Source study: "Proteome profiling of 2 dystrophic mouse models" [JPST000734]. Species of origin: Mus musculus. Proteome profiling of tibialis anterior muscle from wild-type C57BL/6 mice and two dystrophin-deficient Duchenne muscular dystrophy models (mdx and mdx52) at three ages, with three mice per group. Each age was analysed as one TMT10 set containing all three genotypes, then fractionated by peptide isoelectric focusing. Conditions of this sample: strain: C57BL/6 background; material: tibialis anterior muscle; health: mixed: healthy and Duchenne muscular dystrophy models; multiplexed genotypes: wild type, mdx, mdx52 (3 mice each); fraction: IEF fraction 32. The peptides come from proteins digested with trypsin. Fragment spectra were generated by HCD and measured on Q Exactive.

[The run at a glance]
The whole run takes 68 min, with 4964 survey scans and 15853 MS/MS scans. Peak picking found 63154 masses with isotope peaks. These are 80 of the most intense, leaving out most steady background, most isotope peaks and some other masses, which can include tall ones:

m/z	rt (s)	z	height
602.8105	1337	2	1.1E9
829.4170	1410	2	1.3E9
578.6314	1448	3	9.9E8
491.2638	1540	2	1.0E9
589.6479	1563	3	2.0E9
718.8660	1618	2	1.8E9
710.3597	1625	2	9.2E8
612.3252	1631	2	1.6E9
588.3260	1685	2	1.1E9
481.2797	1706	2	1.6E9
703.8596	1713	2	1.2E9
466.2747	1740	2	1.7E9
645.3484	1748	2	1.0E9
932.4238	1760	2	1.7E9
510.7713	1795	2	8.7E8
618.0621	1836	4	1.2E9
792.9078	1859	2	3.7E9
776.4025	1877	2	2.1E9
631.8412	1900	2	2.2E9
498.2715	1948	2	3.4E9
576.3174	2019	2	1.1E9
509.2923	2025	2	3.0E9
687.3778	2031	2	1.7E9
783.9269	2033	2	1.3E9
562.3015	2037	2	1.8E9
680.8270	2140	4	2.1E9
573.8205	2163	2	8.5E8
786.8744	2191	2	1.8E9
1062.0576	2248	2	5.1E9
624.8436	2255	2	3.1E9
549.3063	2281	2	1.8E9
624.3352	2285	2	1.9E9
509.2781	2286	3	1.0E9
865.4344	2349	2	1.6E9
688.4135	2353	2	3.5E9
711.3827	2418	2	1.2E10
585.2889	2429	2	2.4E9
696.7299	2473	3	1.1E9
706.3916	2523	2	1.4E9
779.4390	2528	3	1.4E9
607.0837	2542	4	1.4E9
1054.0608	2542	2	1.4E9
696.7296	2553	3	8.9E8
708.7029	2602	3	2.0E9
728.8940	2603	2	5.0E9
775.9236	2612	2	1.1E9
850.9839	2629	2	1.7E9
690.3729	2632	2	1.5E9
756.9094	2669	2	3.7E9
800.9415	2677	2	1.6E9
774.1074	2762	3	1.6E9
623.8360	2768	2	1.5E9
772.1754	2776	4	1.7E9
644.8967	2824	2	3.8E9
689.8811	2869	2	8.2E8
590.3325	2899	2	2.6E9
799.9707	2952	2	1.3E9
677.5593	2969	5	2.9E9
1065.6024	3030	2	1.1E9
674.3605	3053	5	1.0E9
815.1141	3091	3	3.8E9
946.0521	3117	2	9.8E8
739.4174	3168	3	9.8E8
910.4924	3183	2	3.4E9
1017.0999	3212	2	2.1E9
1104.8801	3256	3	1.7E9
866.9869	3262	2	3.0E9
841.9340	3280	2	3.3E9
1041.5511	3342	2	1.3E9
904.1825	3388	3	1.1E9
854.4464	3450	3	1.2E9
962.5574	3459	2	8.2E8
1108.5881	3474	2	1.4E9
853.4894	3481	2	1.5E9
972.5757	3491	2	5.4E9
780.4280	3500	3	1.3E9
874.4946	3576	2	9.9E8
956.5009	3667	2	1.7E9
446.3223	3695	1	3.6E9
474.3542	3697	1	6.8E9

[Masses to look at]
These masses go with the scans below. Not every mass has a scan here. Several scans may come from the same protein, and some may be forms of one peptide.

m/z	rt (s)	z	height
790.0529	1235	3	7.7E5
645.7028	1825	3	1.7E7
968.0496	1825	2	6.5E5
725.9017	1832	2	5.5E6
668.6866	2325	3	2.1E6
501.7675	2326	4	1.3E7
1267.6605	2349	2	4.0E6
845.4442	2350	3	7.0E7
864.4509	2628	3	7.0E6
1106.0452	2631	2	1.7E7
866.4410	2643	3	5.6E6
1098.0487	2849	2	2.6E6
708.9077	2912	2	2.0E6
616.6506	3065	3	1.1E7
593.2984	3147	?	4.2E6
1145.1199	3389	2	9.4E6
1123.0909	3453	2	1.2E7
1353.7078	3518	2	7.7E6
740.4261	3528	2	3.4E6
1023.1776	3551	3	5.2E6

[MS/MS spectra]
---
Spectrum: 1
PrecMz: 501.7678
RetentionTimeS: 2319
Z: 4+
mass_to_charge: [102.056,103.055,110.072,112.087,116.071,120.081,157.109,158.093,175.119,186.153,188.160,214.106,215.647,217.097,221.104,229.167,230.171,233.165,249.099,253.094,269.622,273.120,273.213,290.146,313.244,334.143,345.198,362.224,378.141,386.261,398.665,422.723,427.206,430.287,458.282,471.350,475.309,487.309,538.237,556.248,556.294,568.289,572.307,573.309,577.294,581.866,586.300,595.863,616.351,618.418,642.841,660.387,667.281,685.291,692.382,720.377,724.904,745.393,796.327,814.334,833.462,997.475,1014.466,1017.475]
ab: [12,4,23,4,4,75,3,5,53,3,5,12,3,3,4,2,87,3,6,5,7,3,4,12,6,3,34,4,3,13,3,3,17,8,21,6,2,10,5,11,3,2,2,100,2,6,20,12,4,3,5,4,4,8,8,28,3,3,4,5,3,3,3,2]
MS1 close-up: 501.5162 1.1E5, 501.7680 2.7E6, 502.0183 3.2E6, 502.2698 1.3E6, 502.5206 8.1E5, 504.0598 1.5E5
Ions assigned:
175.119  y1
290.146  y2
427.206  y3
214.106  y3^2
556.248  y4
685.291  y5
814.334  y6
586.300  y7^2
642.841  y8^2
345.198  b1
458.282  b2
573.309  b3
720.377  b4
833.462  b5
595.863  b6^2
660.387  b7^2
724.904  b8^2
572.307  b10^3
157.109  y1-H2O
158.093  y1-NH3
273.120  y2-NH3
538.237  y4-H2O
269.622  y4-H2O^2
667.281  y5-H2O
334.143  y5-H2O^2
796.327  y6-H2O
398.665  y6-H2O^2
577.294  y7-H2O^2
430.287  a2
692.382  a4
253.094  HD internal
471.350  LK(tmt) internal
487.309  K(tmt)E internal
616.351  K(tmt)EE internal
618.418  FLK(tmt) internal
745.393  K(tmt)EEE internal
102.056  immonium E
110.072  immonium H
112.087  immonium R-NH3
120.081  immonium F
230.171  intact tag
Ranking:
* (tmt)-DIDFLK(tmt)EEEHDR (99%)

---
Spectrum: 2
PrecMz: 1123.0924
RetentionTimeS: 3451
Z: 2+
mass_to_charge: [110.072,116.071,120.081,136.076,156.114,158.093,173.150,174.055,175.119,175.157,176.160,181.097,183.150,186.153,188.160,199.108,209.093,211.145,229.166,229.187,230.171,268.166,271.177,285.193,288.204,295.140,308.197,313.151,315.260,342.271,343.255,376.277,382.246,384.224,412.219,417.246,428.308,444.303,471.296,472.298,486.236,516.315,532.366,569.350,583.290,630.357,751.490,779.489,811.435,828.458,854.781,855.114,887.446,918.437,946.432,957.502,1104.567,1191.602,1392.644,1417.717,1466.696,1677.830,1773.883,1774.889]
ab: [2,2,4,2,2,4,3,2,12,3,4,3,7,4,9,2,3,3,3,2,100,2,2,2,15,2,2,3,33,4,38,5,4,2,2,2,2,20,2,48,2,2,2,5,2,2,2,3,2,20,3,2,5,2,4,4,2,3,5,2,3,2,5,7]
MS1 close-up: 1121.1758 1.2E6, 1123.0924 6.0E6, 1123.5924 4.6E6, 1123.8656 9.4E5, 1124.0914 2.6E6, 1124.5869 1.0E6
Ions assigned:
175.119  y1
288.204  y2
417.246  y3
516.315  y4
630.357  y5
828.458  y7
957.502  y8
1104.567  y9
1191.602  y10
1466.696  y12
1773.883  y15
887.446  y15^2
343.255  b1
472.298  b2
569.350  b3
779.489  b5
1417.717  b10
158.093  y1-NH3
271.177  y2-NH3
811.435  y7-NH3
1392.644  y11-NH3
315.260  a1
444.303  a2
751.490  a5
181.097  PT-H2O internal
183.150  PL-CO internal
199.108  PT internal
211.145  PL internal
268.166  PLG internal
295.140  PTN-H2O internal
308.197  PPL internal
313.151  PTN internal
412.219  PTNV internal
486.236  PLGW(diox) internal
583.290  PPLGW(diox) internal
120.081  immonium F
230.171  intact tag
1774.889  y15 isotope
Ranking:
* (tmt)-IEPPLGW(diox)SFEPTNVELR (90%)

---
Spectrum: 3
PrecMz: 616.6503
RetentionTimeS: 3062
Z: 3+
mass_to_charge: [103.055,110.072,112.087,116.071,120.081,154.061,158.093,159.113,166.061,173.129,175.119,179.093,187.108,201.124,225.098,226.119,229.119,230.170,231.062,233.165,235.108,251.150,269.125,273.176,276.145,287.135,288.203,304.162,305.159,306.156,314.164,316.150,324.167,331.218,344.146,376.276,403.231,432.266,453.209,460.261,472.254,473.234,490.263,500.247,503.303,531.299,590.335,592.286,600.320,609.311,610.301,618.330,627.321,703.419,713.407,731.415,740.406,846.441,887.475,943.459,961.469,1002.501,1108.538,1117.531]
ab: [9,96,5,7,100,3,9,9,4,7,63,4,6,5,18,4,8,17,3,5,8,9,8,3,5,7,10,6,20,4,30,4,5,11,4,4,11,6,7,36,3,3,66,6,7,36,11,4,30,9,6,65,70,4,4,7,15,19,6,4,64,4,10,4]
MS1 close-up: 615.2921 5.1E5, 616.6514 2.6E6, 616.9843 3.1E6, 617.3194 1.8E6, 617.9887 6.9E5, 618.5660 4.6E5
Ions assigned:
175.119  y1
304.162  y2
403.231  y3
490.263  y4
627.321  y5
314.164  y5^2
740.406  y6
887.475  y7
1002.501  y8
1117.531  y9
331.218  b1
460.261  b2
531.299  b3
618.330  b4
731.415  b5
846.441  b6
961.469  b7
1108.538  b8
158.093  y1-NH3
287.135  y2-NH3
472.254  y4-H2O
473.234  y4-NH3
609.311  y5-H2O
610.301  y5-NH3
305.159  y5-H2O^2
600.320  b4-H2O
713.407  b5-H2O
943.459  b7-H2O
432.266  a2
503.303  a3
590.335  a4
703.419  a5
159.113  SV-CO internal
173.129  SI-CO internal
187.108  SV internal
201.124  SI internal
225.098  HS internal
229.119  ID internal
231.062  DD internal
251.150  IH internal
306.156  HSV-H2O internal
316.150  SID internal
324.167  HSV internal
344.146  IDD internal
453.209  HSVE internal
110.072  immonium H
112.087  immonium R-NH3
120.081  immonium F
230.170  intact tag
Ranking:
* (tmt)-TEASIDDFIHSVER (99%)

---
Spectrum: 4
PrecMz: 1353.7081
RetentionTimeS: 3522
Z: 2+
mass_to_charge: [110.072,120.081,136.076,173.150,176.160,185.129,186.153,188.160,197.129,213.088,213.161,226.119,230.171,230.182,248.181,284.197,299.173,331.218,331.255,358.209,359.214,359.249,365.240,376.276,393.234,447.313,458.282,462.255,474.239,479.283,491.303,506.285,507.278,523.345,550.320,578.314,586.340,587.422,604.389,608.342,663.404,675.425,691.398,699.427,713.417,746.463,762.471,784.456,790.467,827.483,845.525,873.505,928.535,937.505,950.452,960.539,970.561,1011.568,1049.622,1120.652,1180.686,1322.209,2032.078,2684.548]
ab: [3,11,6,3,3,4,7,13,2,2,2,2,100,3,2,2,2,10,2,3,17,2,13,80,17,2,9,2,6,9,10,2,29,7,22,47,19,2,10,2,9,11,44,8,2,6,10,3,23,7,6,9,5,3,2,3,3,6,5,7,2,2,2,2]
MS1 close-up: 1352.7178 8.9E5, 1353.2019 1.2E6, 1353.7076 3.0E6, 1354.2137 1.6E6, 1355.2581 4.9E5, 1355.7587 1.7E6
Ions assigned:
376.276  y1
491.303  y2
604.389  y3
675.425  y4
746.463  y5
845.525  y6
1049.622  y8
1120.652  y9
393.234  b1
507.278  b2
578.314  b3
691.398  b4
790.467  b5
937.505  b6
359.249  y1-NH3
873.505  b6-CH4SO
960.539  b7-CH4SO
365.240  a1
479.283  a2
550.320  a3
663.404  a4
762.471  a5
185.129  AL internal
213.161  LV internal
284.197  ALV internal
299.173  NAL internal
120.081  immonium F
136.076  immonium Y
230.171  intact tag
Ranking:
* (tmt)-YNALVM(ox)SAFNNDAGFVAALDK(tmt) selected as M+1 (98%)

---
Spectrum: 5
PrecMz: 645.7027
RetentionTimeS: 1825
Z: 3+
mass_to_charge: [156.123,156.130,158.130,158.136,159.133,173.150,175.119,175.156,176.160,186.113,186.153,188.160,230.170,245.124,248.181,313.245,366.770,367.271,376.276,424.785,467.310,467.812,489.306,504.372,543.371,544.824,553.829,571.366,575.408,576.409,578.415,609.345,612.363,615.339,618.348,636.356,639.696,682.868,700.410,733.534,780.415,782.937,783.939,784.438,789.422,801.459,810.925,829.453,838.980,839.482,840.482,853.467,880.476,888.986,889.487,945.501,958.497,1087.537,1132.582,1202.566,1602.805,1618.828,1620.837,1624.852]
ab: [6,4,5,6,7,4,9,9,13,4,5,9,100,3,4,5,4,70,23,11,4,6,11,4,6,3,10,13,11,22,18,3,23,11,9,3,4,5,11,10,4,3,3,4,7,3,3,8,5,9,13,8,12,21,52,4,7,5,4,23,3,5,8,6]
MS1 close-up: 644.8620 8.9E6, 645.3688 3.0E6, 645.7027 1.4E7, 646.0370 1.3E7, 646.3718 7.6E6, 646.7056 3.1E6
Ions assigned:
376.276  y1
733.534  y2
367.271  y2^2
424.785  y3^2
489.306  y4^2
553.829  y5^2
618.348  y6^2
682.868  y7^2
571.366  b2
700.410  b3
829.453  b4
958.497  b5
1087.537  b6
1202.566  b7
780.415  b8^2
544.824  y5-H2O^2
609.345  y6-H2O^2
543.371  a2
801.459  a4
639.696  prec-H2O^3
230.170  intact tag
Ranking:
* (tmt)-LK(succ)EEEEDK(tmt)K(tmt) (90%)

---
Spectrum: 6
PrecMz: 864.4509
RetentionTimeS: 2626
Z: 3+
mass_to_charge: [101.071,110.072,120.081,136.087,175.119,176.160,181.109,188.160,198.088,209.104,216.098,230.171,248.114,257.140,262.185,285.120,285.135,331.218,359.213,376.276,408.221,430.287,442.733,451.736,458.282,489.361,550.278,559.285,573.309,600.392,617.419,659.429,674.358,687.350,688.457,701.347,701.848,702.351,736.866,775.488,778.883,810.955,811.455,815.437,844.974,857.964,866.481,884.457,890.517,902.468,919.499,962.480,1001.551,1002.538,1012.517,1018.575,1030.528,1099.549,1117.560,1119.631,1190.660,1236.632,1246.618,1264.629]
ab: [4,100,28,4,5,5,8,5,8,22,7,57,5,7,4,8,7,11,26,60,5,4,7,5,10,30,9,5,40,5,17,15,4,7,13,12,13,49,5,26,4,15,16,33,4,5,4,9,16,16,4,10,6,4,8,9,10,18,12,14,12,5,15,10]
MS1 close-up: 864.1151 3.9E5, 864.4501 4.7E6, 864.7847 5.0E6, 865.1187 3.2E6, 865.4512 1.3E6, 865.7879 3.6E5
Ions assigned:
376.276  y1
489.361  y2
617.419  y3
688.457  y4
775.488  y5
890.517  y6
1018.575  y7
1119.631  y8
1190.660  y9
359.213  b1
458.282  b2
573.309  b3
702.351  b4
815.437  b5
902.468  b6
1030.528  b7
1117.560  b8
1264.629  b9
701.347  b10^2
736.866  b11^2
600.392  y3-NH3
1001.551  y7-NH3
884.457  b6-H2O
1012.517  b7-H2O
1099.549  b8-H2O
1246.618  b9-H2O
778.883  b12-NH3^2
331.218  a1
430.287  a2
674.358  a4
1002.538  a7
1236.632  a9
181.109  HA-CO internal
198.088  SQ-H2O internal
209.104  HA internal
216.098  SQ internal
257.140  FH-CO internal
285.135  FH internal
101.071  immonium Q
110.072  immonium H
120.081  immonium F
230.171  intact tag
701.848  b10^2 isotope
Ranking:
* (tmt)-EVDELSQSFHATQDSAQLK(tmt) (99%)

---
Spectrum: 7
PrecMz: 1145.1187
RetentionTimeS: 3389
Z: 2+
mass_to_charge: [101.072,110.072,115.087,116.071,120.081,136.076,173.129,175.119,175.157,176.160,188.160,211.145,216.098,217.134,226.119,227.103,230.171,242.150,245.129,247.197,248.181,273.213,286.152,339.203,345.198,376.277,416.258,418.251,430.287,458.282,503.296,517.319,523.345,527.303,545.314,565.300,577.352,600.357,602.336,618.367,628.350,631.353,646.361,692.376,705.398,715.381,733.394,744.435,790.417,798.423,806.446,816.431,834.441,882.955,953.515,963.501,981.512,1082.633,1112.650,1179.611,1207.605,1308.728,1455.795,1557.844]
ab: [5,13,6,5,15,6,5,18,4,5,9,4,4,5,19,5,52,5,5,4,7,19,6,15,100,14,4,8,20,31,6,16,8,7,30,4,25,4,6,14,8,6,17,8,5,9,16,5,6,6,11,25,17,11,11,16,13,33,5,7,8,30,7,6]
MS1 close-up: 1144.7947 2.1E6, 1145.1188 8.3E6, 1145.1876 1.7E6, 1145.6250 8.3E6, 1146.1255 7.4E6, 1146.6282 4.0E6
Ions assigned:
175.119  y1
416.258  y3
503.296  y4
631.353  y5
744.435  y6
1082.633  y9
1308.728  y11
1455.795  y12
345.198  b1
458.282  b2
545.314  b3
646.361  b4
733.394  b5
834.441  b6
981.512  b7
1207.605  b9
286.152  y2-NH3
527.303  b3-H2O
628.350  b4-H2O
715.381  b5-H2O
816.431  b6-H2O
963.501  b7-H2O
430.287  a2
517.319  a3
618.367  a4
705.398  a5
806.446  a6
953.515  a7
1179.611  a9
216.098  QS internal
217.134  FP-CO internal
226.119  PQ internal
227.103  PE internal
242.150  QL internal
245.129  FP internal
339.203  PQL internal
565.300  PEPQL internal
101.072  immonium Q
120.081  immonium F
230.171  intact tag
Ranking:
* (tmt)-DLSTSTFPEPQLLQSIQR (99%)

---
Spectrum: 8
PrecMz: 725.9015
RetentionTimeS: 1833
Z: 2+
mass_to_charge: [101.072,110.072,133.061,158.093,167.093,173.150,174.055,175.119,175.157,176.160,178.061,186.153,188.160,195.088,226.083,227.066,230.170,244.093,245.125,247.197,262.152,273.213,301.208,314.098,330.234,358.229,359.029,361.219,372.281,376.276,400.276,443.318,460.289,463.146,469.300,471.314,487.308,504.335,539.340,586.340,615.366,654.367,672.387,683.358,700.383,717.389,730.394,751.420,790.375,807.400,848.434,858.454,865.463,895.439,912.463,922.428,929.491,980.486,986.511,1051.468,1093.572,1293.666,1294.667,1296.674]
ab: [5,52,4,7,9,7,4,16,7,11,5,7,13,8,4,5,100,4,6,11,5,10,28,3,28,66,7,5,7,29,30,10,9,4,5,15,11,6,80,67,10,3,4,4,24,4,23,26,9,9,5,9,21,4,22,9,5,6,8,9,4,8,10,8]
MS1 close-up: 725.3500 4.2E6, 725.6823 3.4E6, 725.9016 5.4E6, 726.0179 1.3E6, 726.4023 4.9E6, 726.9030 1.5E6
Ions assigned:
376.276  y1
539.340  y2
654.367  y3
751.420  y4
865.463  y5
980.486  y6
1093.572  y7
358.229  b1
471.314  b2
586.340  b3
700.383  b4
912.463  b6
848.434  y5-NH3
683.358  b4-NH3
895.439  b6-NH3
330.234  a1
443.318  a2
672.387  a4
717.389  prec-NH3^2
101.072  immonium Q
230.170  intact tag
Ranking:
* (tmt)-QIDNPDYK(tmt) (99%)

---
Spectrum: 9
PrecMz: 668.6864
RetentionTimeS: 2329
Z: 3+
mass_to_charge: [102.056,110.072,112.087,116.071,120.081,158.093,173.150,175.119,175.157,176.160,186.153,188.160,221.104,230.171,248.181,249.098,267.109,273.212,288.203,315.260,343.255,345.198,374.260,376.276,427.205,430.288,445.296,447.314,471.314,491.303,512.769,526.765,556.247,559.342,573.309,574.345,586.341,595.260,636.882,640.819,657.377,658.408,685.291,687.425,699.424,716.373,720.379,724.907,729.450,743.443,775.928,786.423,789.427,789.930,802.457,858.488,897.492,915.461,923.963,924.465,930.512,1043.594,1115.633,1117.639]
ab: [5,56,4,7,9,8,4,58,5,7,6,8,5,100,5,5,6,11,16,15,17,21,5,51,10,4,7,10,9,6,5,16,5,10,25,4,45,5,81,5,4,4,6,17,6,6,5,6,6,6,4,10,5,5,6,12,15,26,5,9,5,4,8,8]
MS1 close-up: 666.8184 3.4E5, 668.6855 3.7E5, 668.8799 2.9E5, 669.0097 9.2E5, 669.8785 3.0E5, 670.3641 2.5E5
The same neutral mass as scan 1, at another charge and at about the same time. The peaks in common include scan 1's b1, b3, b4, b8^2, y1, y3, y4 and y5.
Ions assigned:
175.119  y1
427.205  y3
556.247  y4
685.291  y5
716.373  y9^2
345.198  b1
573.309  b3
720.379  b4
724.907  b8^2
789.427  b9^2
158.093  y1-NH3
430.288  a2
102.056  immonium E
110.072  immonium H
112.087  immonium R-NH3
120.081  immonium F
230.171  intact tag
789.930  b9^2 isotope
Ranking:
* (tmt)-DIDFLK(tmt)EEEHDR (99%)

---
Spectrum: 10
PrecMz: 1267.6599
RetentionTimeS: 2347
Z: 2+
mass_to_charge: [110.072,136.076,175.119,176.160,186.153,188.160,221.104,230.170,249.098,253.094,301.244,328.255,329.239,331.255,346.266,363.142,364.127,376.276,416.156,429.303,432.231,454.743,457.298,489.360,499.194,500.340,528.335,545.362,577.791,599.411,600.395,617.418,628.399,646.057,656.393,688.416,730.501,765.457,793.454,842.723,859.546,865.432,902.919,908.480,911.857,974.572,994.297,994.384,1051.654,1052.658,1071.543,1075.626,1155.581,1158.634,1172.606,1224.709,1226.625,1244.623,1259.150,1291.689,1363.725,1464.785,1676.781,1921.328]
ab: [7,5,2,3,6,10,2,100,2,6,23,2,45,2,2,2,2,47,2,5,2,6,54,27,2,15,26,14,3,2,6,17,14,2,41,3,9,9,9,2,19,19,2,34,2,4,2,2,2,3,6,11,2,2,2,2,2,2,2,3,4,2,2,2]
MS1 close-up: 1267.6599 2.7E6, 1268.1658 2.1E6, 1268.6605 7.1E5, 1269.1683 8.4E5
Ions assigned:
376.276  y1
489.360  y2
617.418  y3
730.501  y4
859.546  y5
974.572  y6
1075.626  y7
1291.689  y9
329.239  b1
457.298  b2
528.335  b3
656.393  b4
793.454  b5
908.480  b6
1071.543  b7
902.919  b14^2
599.411  y3-H2O
600.395  y3-NH3
301.244  a1
429.303  a2
500.340  a3
628.399  a4
765.457  a5
1259.150  prec-NH3^2
253.094  HD internal
416.156  HDY internal
110.072  immonium H
136.076  immonium Y
230.170  intact tag
Ranking:
* (tmt)-VQAQHDYTATDTDELQLK(tmt) (99%)

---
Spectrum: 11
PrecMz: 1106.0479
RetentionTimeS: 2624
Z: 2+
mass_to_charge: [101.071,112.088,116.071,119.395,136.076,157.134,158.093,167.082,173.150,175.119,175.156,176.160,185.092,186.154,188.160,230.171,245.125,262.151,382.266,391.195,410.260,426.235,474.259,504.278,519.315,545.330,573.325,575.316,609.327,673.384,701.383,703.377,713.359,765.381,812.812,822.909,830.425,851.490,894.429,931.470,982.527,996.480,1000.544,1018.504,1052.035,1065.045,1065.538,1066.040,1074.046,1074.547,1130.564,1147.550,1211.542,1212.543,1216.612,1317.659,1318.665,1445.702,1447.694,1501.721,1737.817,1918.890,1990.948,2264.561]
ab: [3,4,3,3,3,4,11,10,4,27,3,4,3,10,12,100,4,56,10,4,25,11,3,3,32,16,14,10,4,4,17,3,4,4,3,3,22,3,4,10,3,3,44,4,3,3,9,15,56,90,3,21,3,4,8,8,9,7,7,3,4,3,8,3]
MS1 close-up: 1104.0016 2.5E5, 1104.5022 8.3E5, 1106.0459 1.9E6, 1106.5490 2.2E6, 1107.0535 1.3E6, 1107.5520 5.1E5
Ions assigned:
175.119  y1
262.151  y2
391.195  y3
504.278  y4
575.316  y5
703.377  y6
1000.544  y9
1216.612  y11
1317.659  y12
1737.817  y15
474.259  b2
765.381  b4
894.429  b5
1211.542  b8
158.093  y1-NH3
245.125  y2-NH3
982.527  y9-H2O
410.260  b2-CH4SO
573.325  b3-CH4SO
701.383  b4-CH4SO
830.425  b5-CH4SO
931.470  b6-CH4SO
1018.504  b7-CH4SO
1147.550  b8-CH4SO
609.327  a3
1074.046  prec-CH4SO^2
426.235  PSLQ internal
101.071  immonium Q
112.088  immonium R-NH3
136.076  immonium Y
230.171  intact tag
1074.547  prec-CH4SO^2 isotope
1212.543  b8 isotope
1318.665  y12 isotope
Ranking:
* (tmt)-PM(ox)YQETSEPSLQALESR (99%)

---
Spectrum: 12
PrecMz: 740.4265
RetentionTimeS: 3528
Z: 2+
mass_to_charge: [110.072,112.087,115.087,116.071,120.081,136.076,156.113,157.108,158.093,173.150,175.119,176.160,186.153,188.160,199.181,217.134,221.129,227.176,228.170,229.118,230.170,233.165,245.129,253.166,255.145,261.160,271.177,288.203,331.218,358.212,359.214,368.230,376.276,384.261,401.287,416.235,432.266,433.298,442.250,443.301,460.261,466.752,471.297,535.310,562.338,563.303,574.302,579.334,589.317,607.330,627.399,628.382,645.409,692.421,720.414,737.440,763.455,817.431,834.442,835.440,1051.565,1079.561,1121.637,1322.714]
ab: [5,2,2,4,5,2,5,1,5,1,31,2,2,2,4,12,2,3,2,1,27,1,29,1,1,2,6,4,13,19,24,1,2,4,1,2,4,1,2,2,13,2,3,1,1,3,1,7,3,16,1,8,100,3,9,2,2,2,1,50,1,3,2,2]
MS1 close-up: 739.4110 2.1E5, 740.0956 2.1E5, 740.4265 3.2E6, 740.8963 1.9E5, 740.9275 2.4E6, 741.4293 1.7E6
Ions assigned:
175.119  y1
288.203  y2
401.287  y3
645.409  y5
1121.637  y9
359.214  b1
460.261  b2
607.330  b3
720.414  b4
835.440  b5
1079.561  b7
157.108  y1-H2O
158.093  y1-NH3
271.177  y2-NH3
384.261  y3-NH3
628.382  y5-NH3
442.250  b2-H2O
589.317  b3-H2O
817.431  b5-H2O
331.218  a1
432.266  a2
579.334  a3
692.421  a4
1051.565  a7
199.181  IL-CO internal
217.134  PF-CO internal
227.176  IL internal
229.118  LD internal
233.165  FL-CO internal
245.129  PF internal
261.160  FL internal
358.212  PFI internal
471.297  PFIL internal
112.087  immonium R-NH3
120.081  immonium F
230.170  intact tag
Ranking:
* (tmt)-ETFLDPFILR (99%)

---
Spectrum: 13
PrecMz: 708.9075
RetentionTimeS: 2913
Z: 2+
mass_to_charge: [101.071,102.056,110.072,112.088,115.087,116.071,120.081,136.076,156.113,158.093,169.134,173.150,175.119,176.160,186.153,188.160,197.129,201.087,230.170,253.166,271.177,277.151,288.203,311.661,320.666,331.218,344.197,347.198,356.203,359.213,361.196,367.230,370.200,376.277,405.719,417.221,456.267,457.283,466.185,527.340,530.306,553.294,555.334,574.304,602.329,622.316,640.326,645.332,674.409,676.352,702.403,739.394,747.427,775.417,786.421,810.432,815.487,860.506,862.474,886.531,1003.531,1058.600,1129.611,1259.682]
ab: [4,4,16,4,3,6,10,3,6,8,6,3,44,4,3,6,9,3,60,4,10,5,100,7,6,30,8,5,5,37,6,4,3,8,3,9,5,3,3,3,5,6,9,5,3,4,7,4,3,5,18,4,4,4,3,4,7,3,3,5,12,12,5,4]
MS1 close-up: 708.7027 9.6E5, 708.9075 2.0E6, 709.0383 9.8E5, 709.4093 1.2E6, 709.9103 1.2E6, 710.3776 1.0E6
Ions assigned:
175.119  y1
288.203  y2
602.329  y6
862.474  y8
1058.600  y10
359.213  b1
456.267  b2
555.334  b3
702.403  b4
815.487  b5
886.531  b6
1129.611  b9
158.093  y1-NH3
271.177  y2-NH3
331.218  a1
527.340  a3
674.409  a4
169.134  PV-CO internal
197.129  PV internal
344.197  PVF internal
457.283  PVFI internal
102.056  immonium E
112.088  immonium R-NH3
120.081  immonium F
230.170  intact tag
Ranking:
* (tmt)-EPVFIAAGDIR (99%)

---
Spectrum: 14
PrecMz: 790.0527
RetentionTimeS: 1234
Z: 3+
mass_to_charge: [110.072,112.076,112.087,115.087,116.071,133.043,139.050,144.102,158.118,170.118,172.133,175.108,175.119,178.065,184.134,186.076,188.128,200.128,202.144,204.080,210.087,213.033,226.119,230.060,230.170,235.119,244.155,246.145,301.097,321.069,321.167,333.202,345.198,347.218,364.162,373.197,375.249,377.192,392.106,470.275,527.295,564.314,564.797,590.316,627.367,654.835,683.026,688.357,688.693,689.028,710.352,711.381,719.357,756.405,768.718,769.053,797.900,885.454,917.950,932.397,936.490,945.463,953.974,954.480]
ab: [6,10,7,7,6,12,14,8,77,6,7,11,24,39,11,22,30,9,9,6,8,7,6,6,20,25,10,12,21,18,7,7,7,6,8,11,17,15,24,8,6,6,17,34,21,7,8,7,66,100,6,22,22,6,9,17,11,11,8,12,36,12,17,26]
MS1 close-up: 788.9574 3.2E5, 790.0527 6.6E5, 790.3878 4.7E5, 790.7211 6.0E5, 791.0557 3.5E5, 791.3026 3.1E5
Ions assigned:
175.119  y1
470.275  y4
527.295  y5
711.381  y7
936.490  y9
590.316  y11^2
654.835  y12^2
719.357  y13^2
688.693  y17^3
710.352  y13-H2O^2
768.718  prec-CH4SO^3
112.087  immonium R-NH3
230.170  intact tag
689.028  y17^3 isotope
769.053  prec-CH4SO^3 isotope
Ranking:
* (ac)-M(ox)DPGK(tmt)DEESRPQPSGPPTR (90%)

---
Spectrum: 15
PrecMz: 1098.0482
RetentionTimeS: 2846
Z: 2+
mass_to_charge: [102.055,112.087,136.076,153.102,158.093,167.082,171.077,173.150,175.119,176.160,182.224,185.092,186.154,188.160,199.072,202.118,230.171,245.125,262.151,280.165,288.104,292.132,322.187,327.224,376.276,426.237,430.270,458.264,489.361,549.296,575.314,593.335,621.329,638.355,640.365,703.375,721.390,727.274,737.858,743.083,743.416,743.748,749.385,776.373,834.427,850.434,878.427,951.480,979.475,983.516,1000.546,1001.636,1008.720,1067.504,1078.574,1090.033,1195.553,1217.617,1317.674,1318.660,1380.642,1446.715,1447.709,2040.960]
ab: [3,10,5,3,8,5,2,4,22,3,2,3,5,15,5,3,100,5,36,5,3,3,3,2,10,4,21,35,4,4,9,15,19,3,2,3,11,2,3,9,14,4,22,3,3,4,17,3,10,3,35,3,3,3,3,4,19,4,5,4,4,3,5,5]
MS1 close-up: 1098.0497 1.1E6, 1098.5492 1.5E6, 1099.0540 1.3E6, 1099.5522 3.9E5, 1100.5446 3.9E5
Against scan 11, the neutral mass is about 16.00 Da lighter. The peaks in common include scan 11's y1, y2, y5, y6, y9 and y12. Moved by the same mass: scan 11's b2 to 458.264, b4 to 749.385, b5 to 878.427, b8 to 1195.553.
Ions assigned:
175.119  y1
262.151  y2
575.314  y5
703.375  y6
1000.546  y9
1317.674  y12
1446.715  y13
327.224  b1
458.264  b2
621.329  b3
749.385  b4
878.427  b5
979.475  b6
1195.553  b8
158.093  y1-NH3
245.125  y2-NH3
983.516  y9-NH3
430.270  a2
593.335  a3
721.390  a4
850.434  a5
951.480  a6
167.082  PS-H2O internal
185.092  PS internal
292.132  YQ internal
426.237  PSLQ internal
102.055  immonium E
112.087  immonium R-NH3
136.076  immonium Y
230.171  intact tag
1447.709  y13 isotope
Ranking:
* (tmt)-PMYQETSEPSLQALESR (99%)

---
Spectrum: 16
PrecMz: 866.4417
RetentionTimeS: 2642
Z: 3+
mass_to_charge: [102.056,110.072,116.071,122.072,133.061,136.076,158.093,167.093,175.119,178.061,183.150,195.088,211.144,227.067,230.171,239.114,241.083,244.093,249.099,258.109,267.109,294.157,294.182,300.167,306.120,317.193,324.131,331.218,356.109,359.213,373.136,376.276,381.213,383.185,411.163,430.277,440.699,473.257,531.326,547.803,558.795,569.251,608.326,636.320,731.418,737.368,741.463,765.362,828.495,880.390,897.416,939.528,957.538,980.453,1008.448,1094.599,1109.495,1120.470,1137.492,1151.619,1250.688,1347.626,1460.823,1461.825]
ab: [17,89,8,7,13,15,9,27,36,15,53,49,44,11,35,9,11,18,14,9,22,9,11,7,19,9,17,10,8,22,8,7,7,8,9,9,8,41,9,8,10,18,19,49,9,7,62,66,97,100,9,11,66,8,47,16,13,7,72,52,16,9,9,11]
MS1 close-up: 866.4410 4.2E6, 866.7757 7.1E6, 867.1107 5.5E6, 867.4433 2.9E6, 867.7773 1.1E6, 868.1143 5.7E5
Ions assigned:
175.119  y1
317.193  y3
430.277  y4
531.326  y5
741.463  y7
828.495  y8
957.538  y9
1094.599  y10
547.803  y10^2
1151.619  y11
1250.688  y12
1460.823  y14
359.213  b1
473.257  b2
636.320  b3
765.362  b4
880.390  b5
1008.448  b6
1137.492  b7
1347.626  b9
158.093  y1-NH3
300.167  y3-NH3
939.528  y9-H2O
1120.470  b7-NH3
331.218  a1
608.326  a3
737.368  a4
980.453  a6
1109.495  a7
167.093  GH-CO internal
183.150  PL-CO internal
195.088  GH internal
211.144  PL internal
239.114  HE-CO internal
244.093  DQ internal
249.099  HE-H2O internal
258.109  QE internal
267.109  HE internal
294.157  VGH internal
306.120  GHE-H2O internal
324.131  GHE internal
373.136  EDQ internal
411.163  GHES internal
102.056  immonium E
110.072  immonium H
136.076  immonium Y
230.171  intact tag
1461.825  y14 isotope
Ranking:
* (tmt)-ENYEDQEPLVGHESPITLAAR (99%)

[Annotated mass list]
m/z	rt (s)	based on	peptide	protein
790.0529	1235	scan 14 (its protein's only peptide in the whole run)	(ac)-M(ox)DPGK(tmt)DEESRPQPSGPPTR	Ercc1 (rests on one peptide)
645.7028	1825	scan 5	(tmt)-LK(succ)EEEEDK(tmt)K(tmt)	Calr
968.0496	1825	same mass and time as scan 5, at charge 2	(tmt)-LK(succ)EEEEDK(tmt)K(tmt)	Calr
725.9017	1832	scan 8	(tmt)-QIDNPDYK(tmt)	Calr
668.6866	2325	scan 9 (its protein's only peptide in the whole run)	(tmt)-DIDFLK(tmt)EEEHDR	Impdh2 (rests on one peptide)
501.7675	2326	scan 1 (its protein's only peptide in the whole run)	(tmt)-DIDFLK(tmt)EEEHDR	Impdh2 (rests on one peptide)
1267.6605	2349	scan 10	(tmt)-VQAQHDYTATDTDELQLK(tmt)	Bin1
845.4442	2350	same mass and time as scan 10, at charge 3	(tmt)-VQAQHDYTATDTDELQLK(tmt)	Bin1
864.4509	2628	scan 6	(tmt)-EVDELSQSFHATQDSAQLK(tmt)	Niban1
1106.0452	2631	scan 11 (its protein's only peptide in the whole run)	(tmt)-PM(ox)YQETSEPSLQALESR	Aimp2 (rests on one peptide)
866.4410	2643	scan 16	(tmt)-ENYEDQEPLVGHESPITLAAR	Tnks1bp1
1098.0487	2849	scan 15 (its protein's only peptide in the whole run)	(tmt)-PMYQETSEPSLQALESR	Aimp2 (rests on one peptide)
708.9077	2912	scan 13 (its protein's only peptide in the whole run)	(tmt)-EPVFIAAGDIR	Pi4kb (rests on one peptide)
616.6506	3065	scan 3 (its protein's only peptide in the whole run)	(tmt)-TEASIDDFIHSVER	Abca8b (rests on one peptide)
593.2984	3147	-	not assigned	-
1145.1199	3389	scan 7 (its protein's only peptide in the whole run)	(tmt)-DLSTSTFPEPQLLQSIQR	Igtp (or a close relative) (rests on one peptide)
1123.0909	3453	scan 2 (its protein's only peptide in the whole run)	(tmt)-IEPPLGW(diox)SFEPTNVELR	Nomo1 (rests on one peptide)
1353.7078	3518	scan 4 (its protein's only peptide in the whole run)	(tmt)-YNALVM(ox)SAFNNDAGFVAALDK(tmt) selected as M+1	Cul1 (rests on one peptide)
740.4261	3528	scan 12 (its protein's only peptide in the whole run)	(tmt)-ETFLDPFILR	Ptprg (rests on one peptide)
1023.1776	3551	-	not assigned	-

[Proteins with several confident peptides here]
- Scans 5 and 8: 2 peptides of Calreticulin (Calr, P14211). These scans cover residues 279-286 and 367-375 of its 416 residues.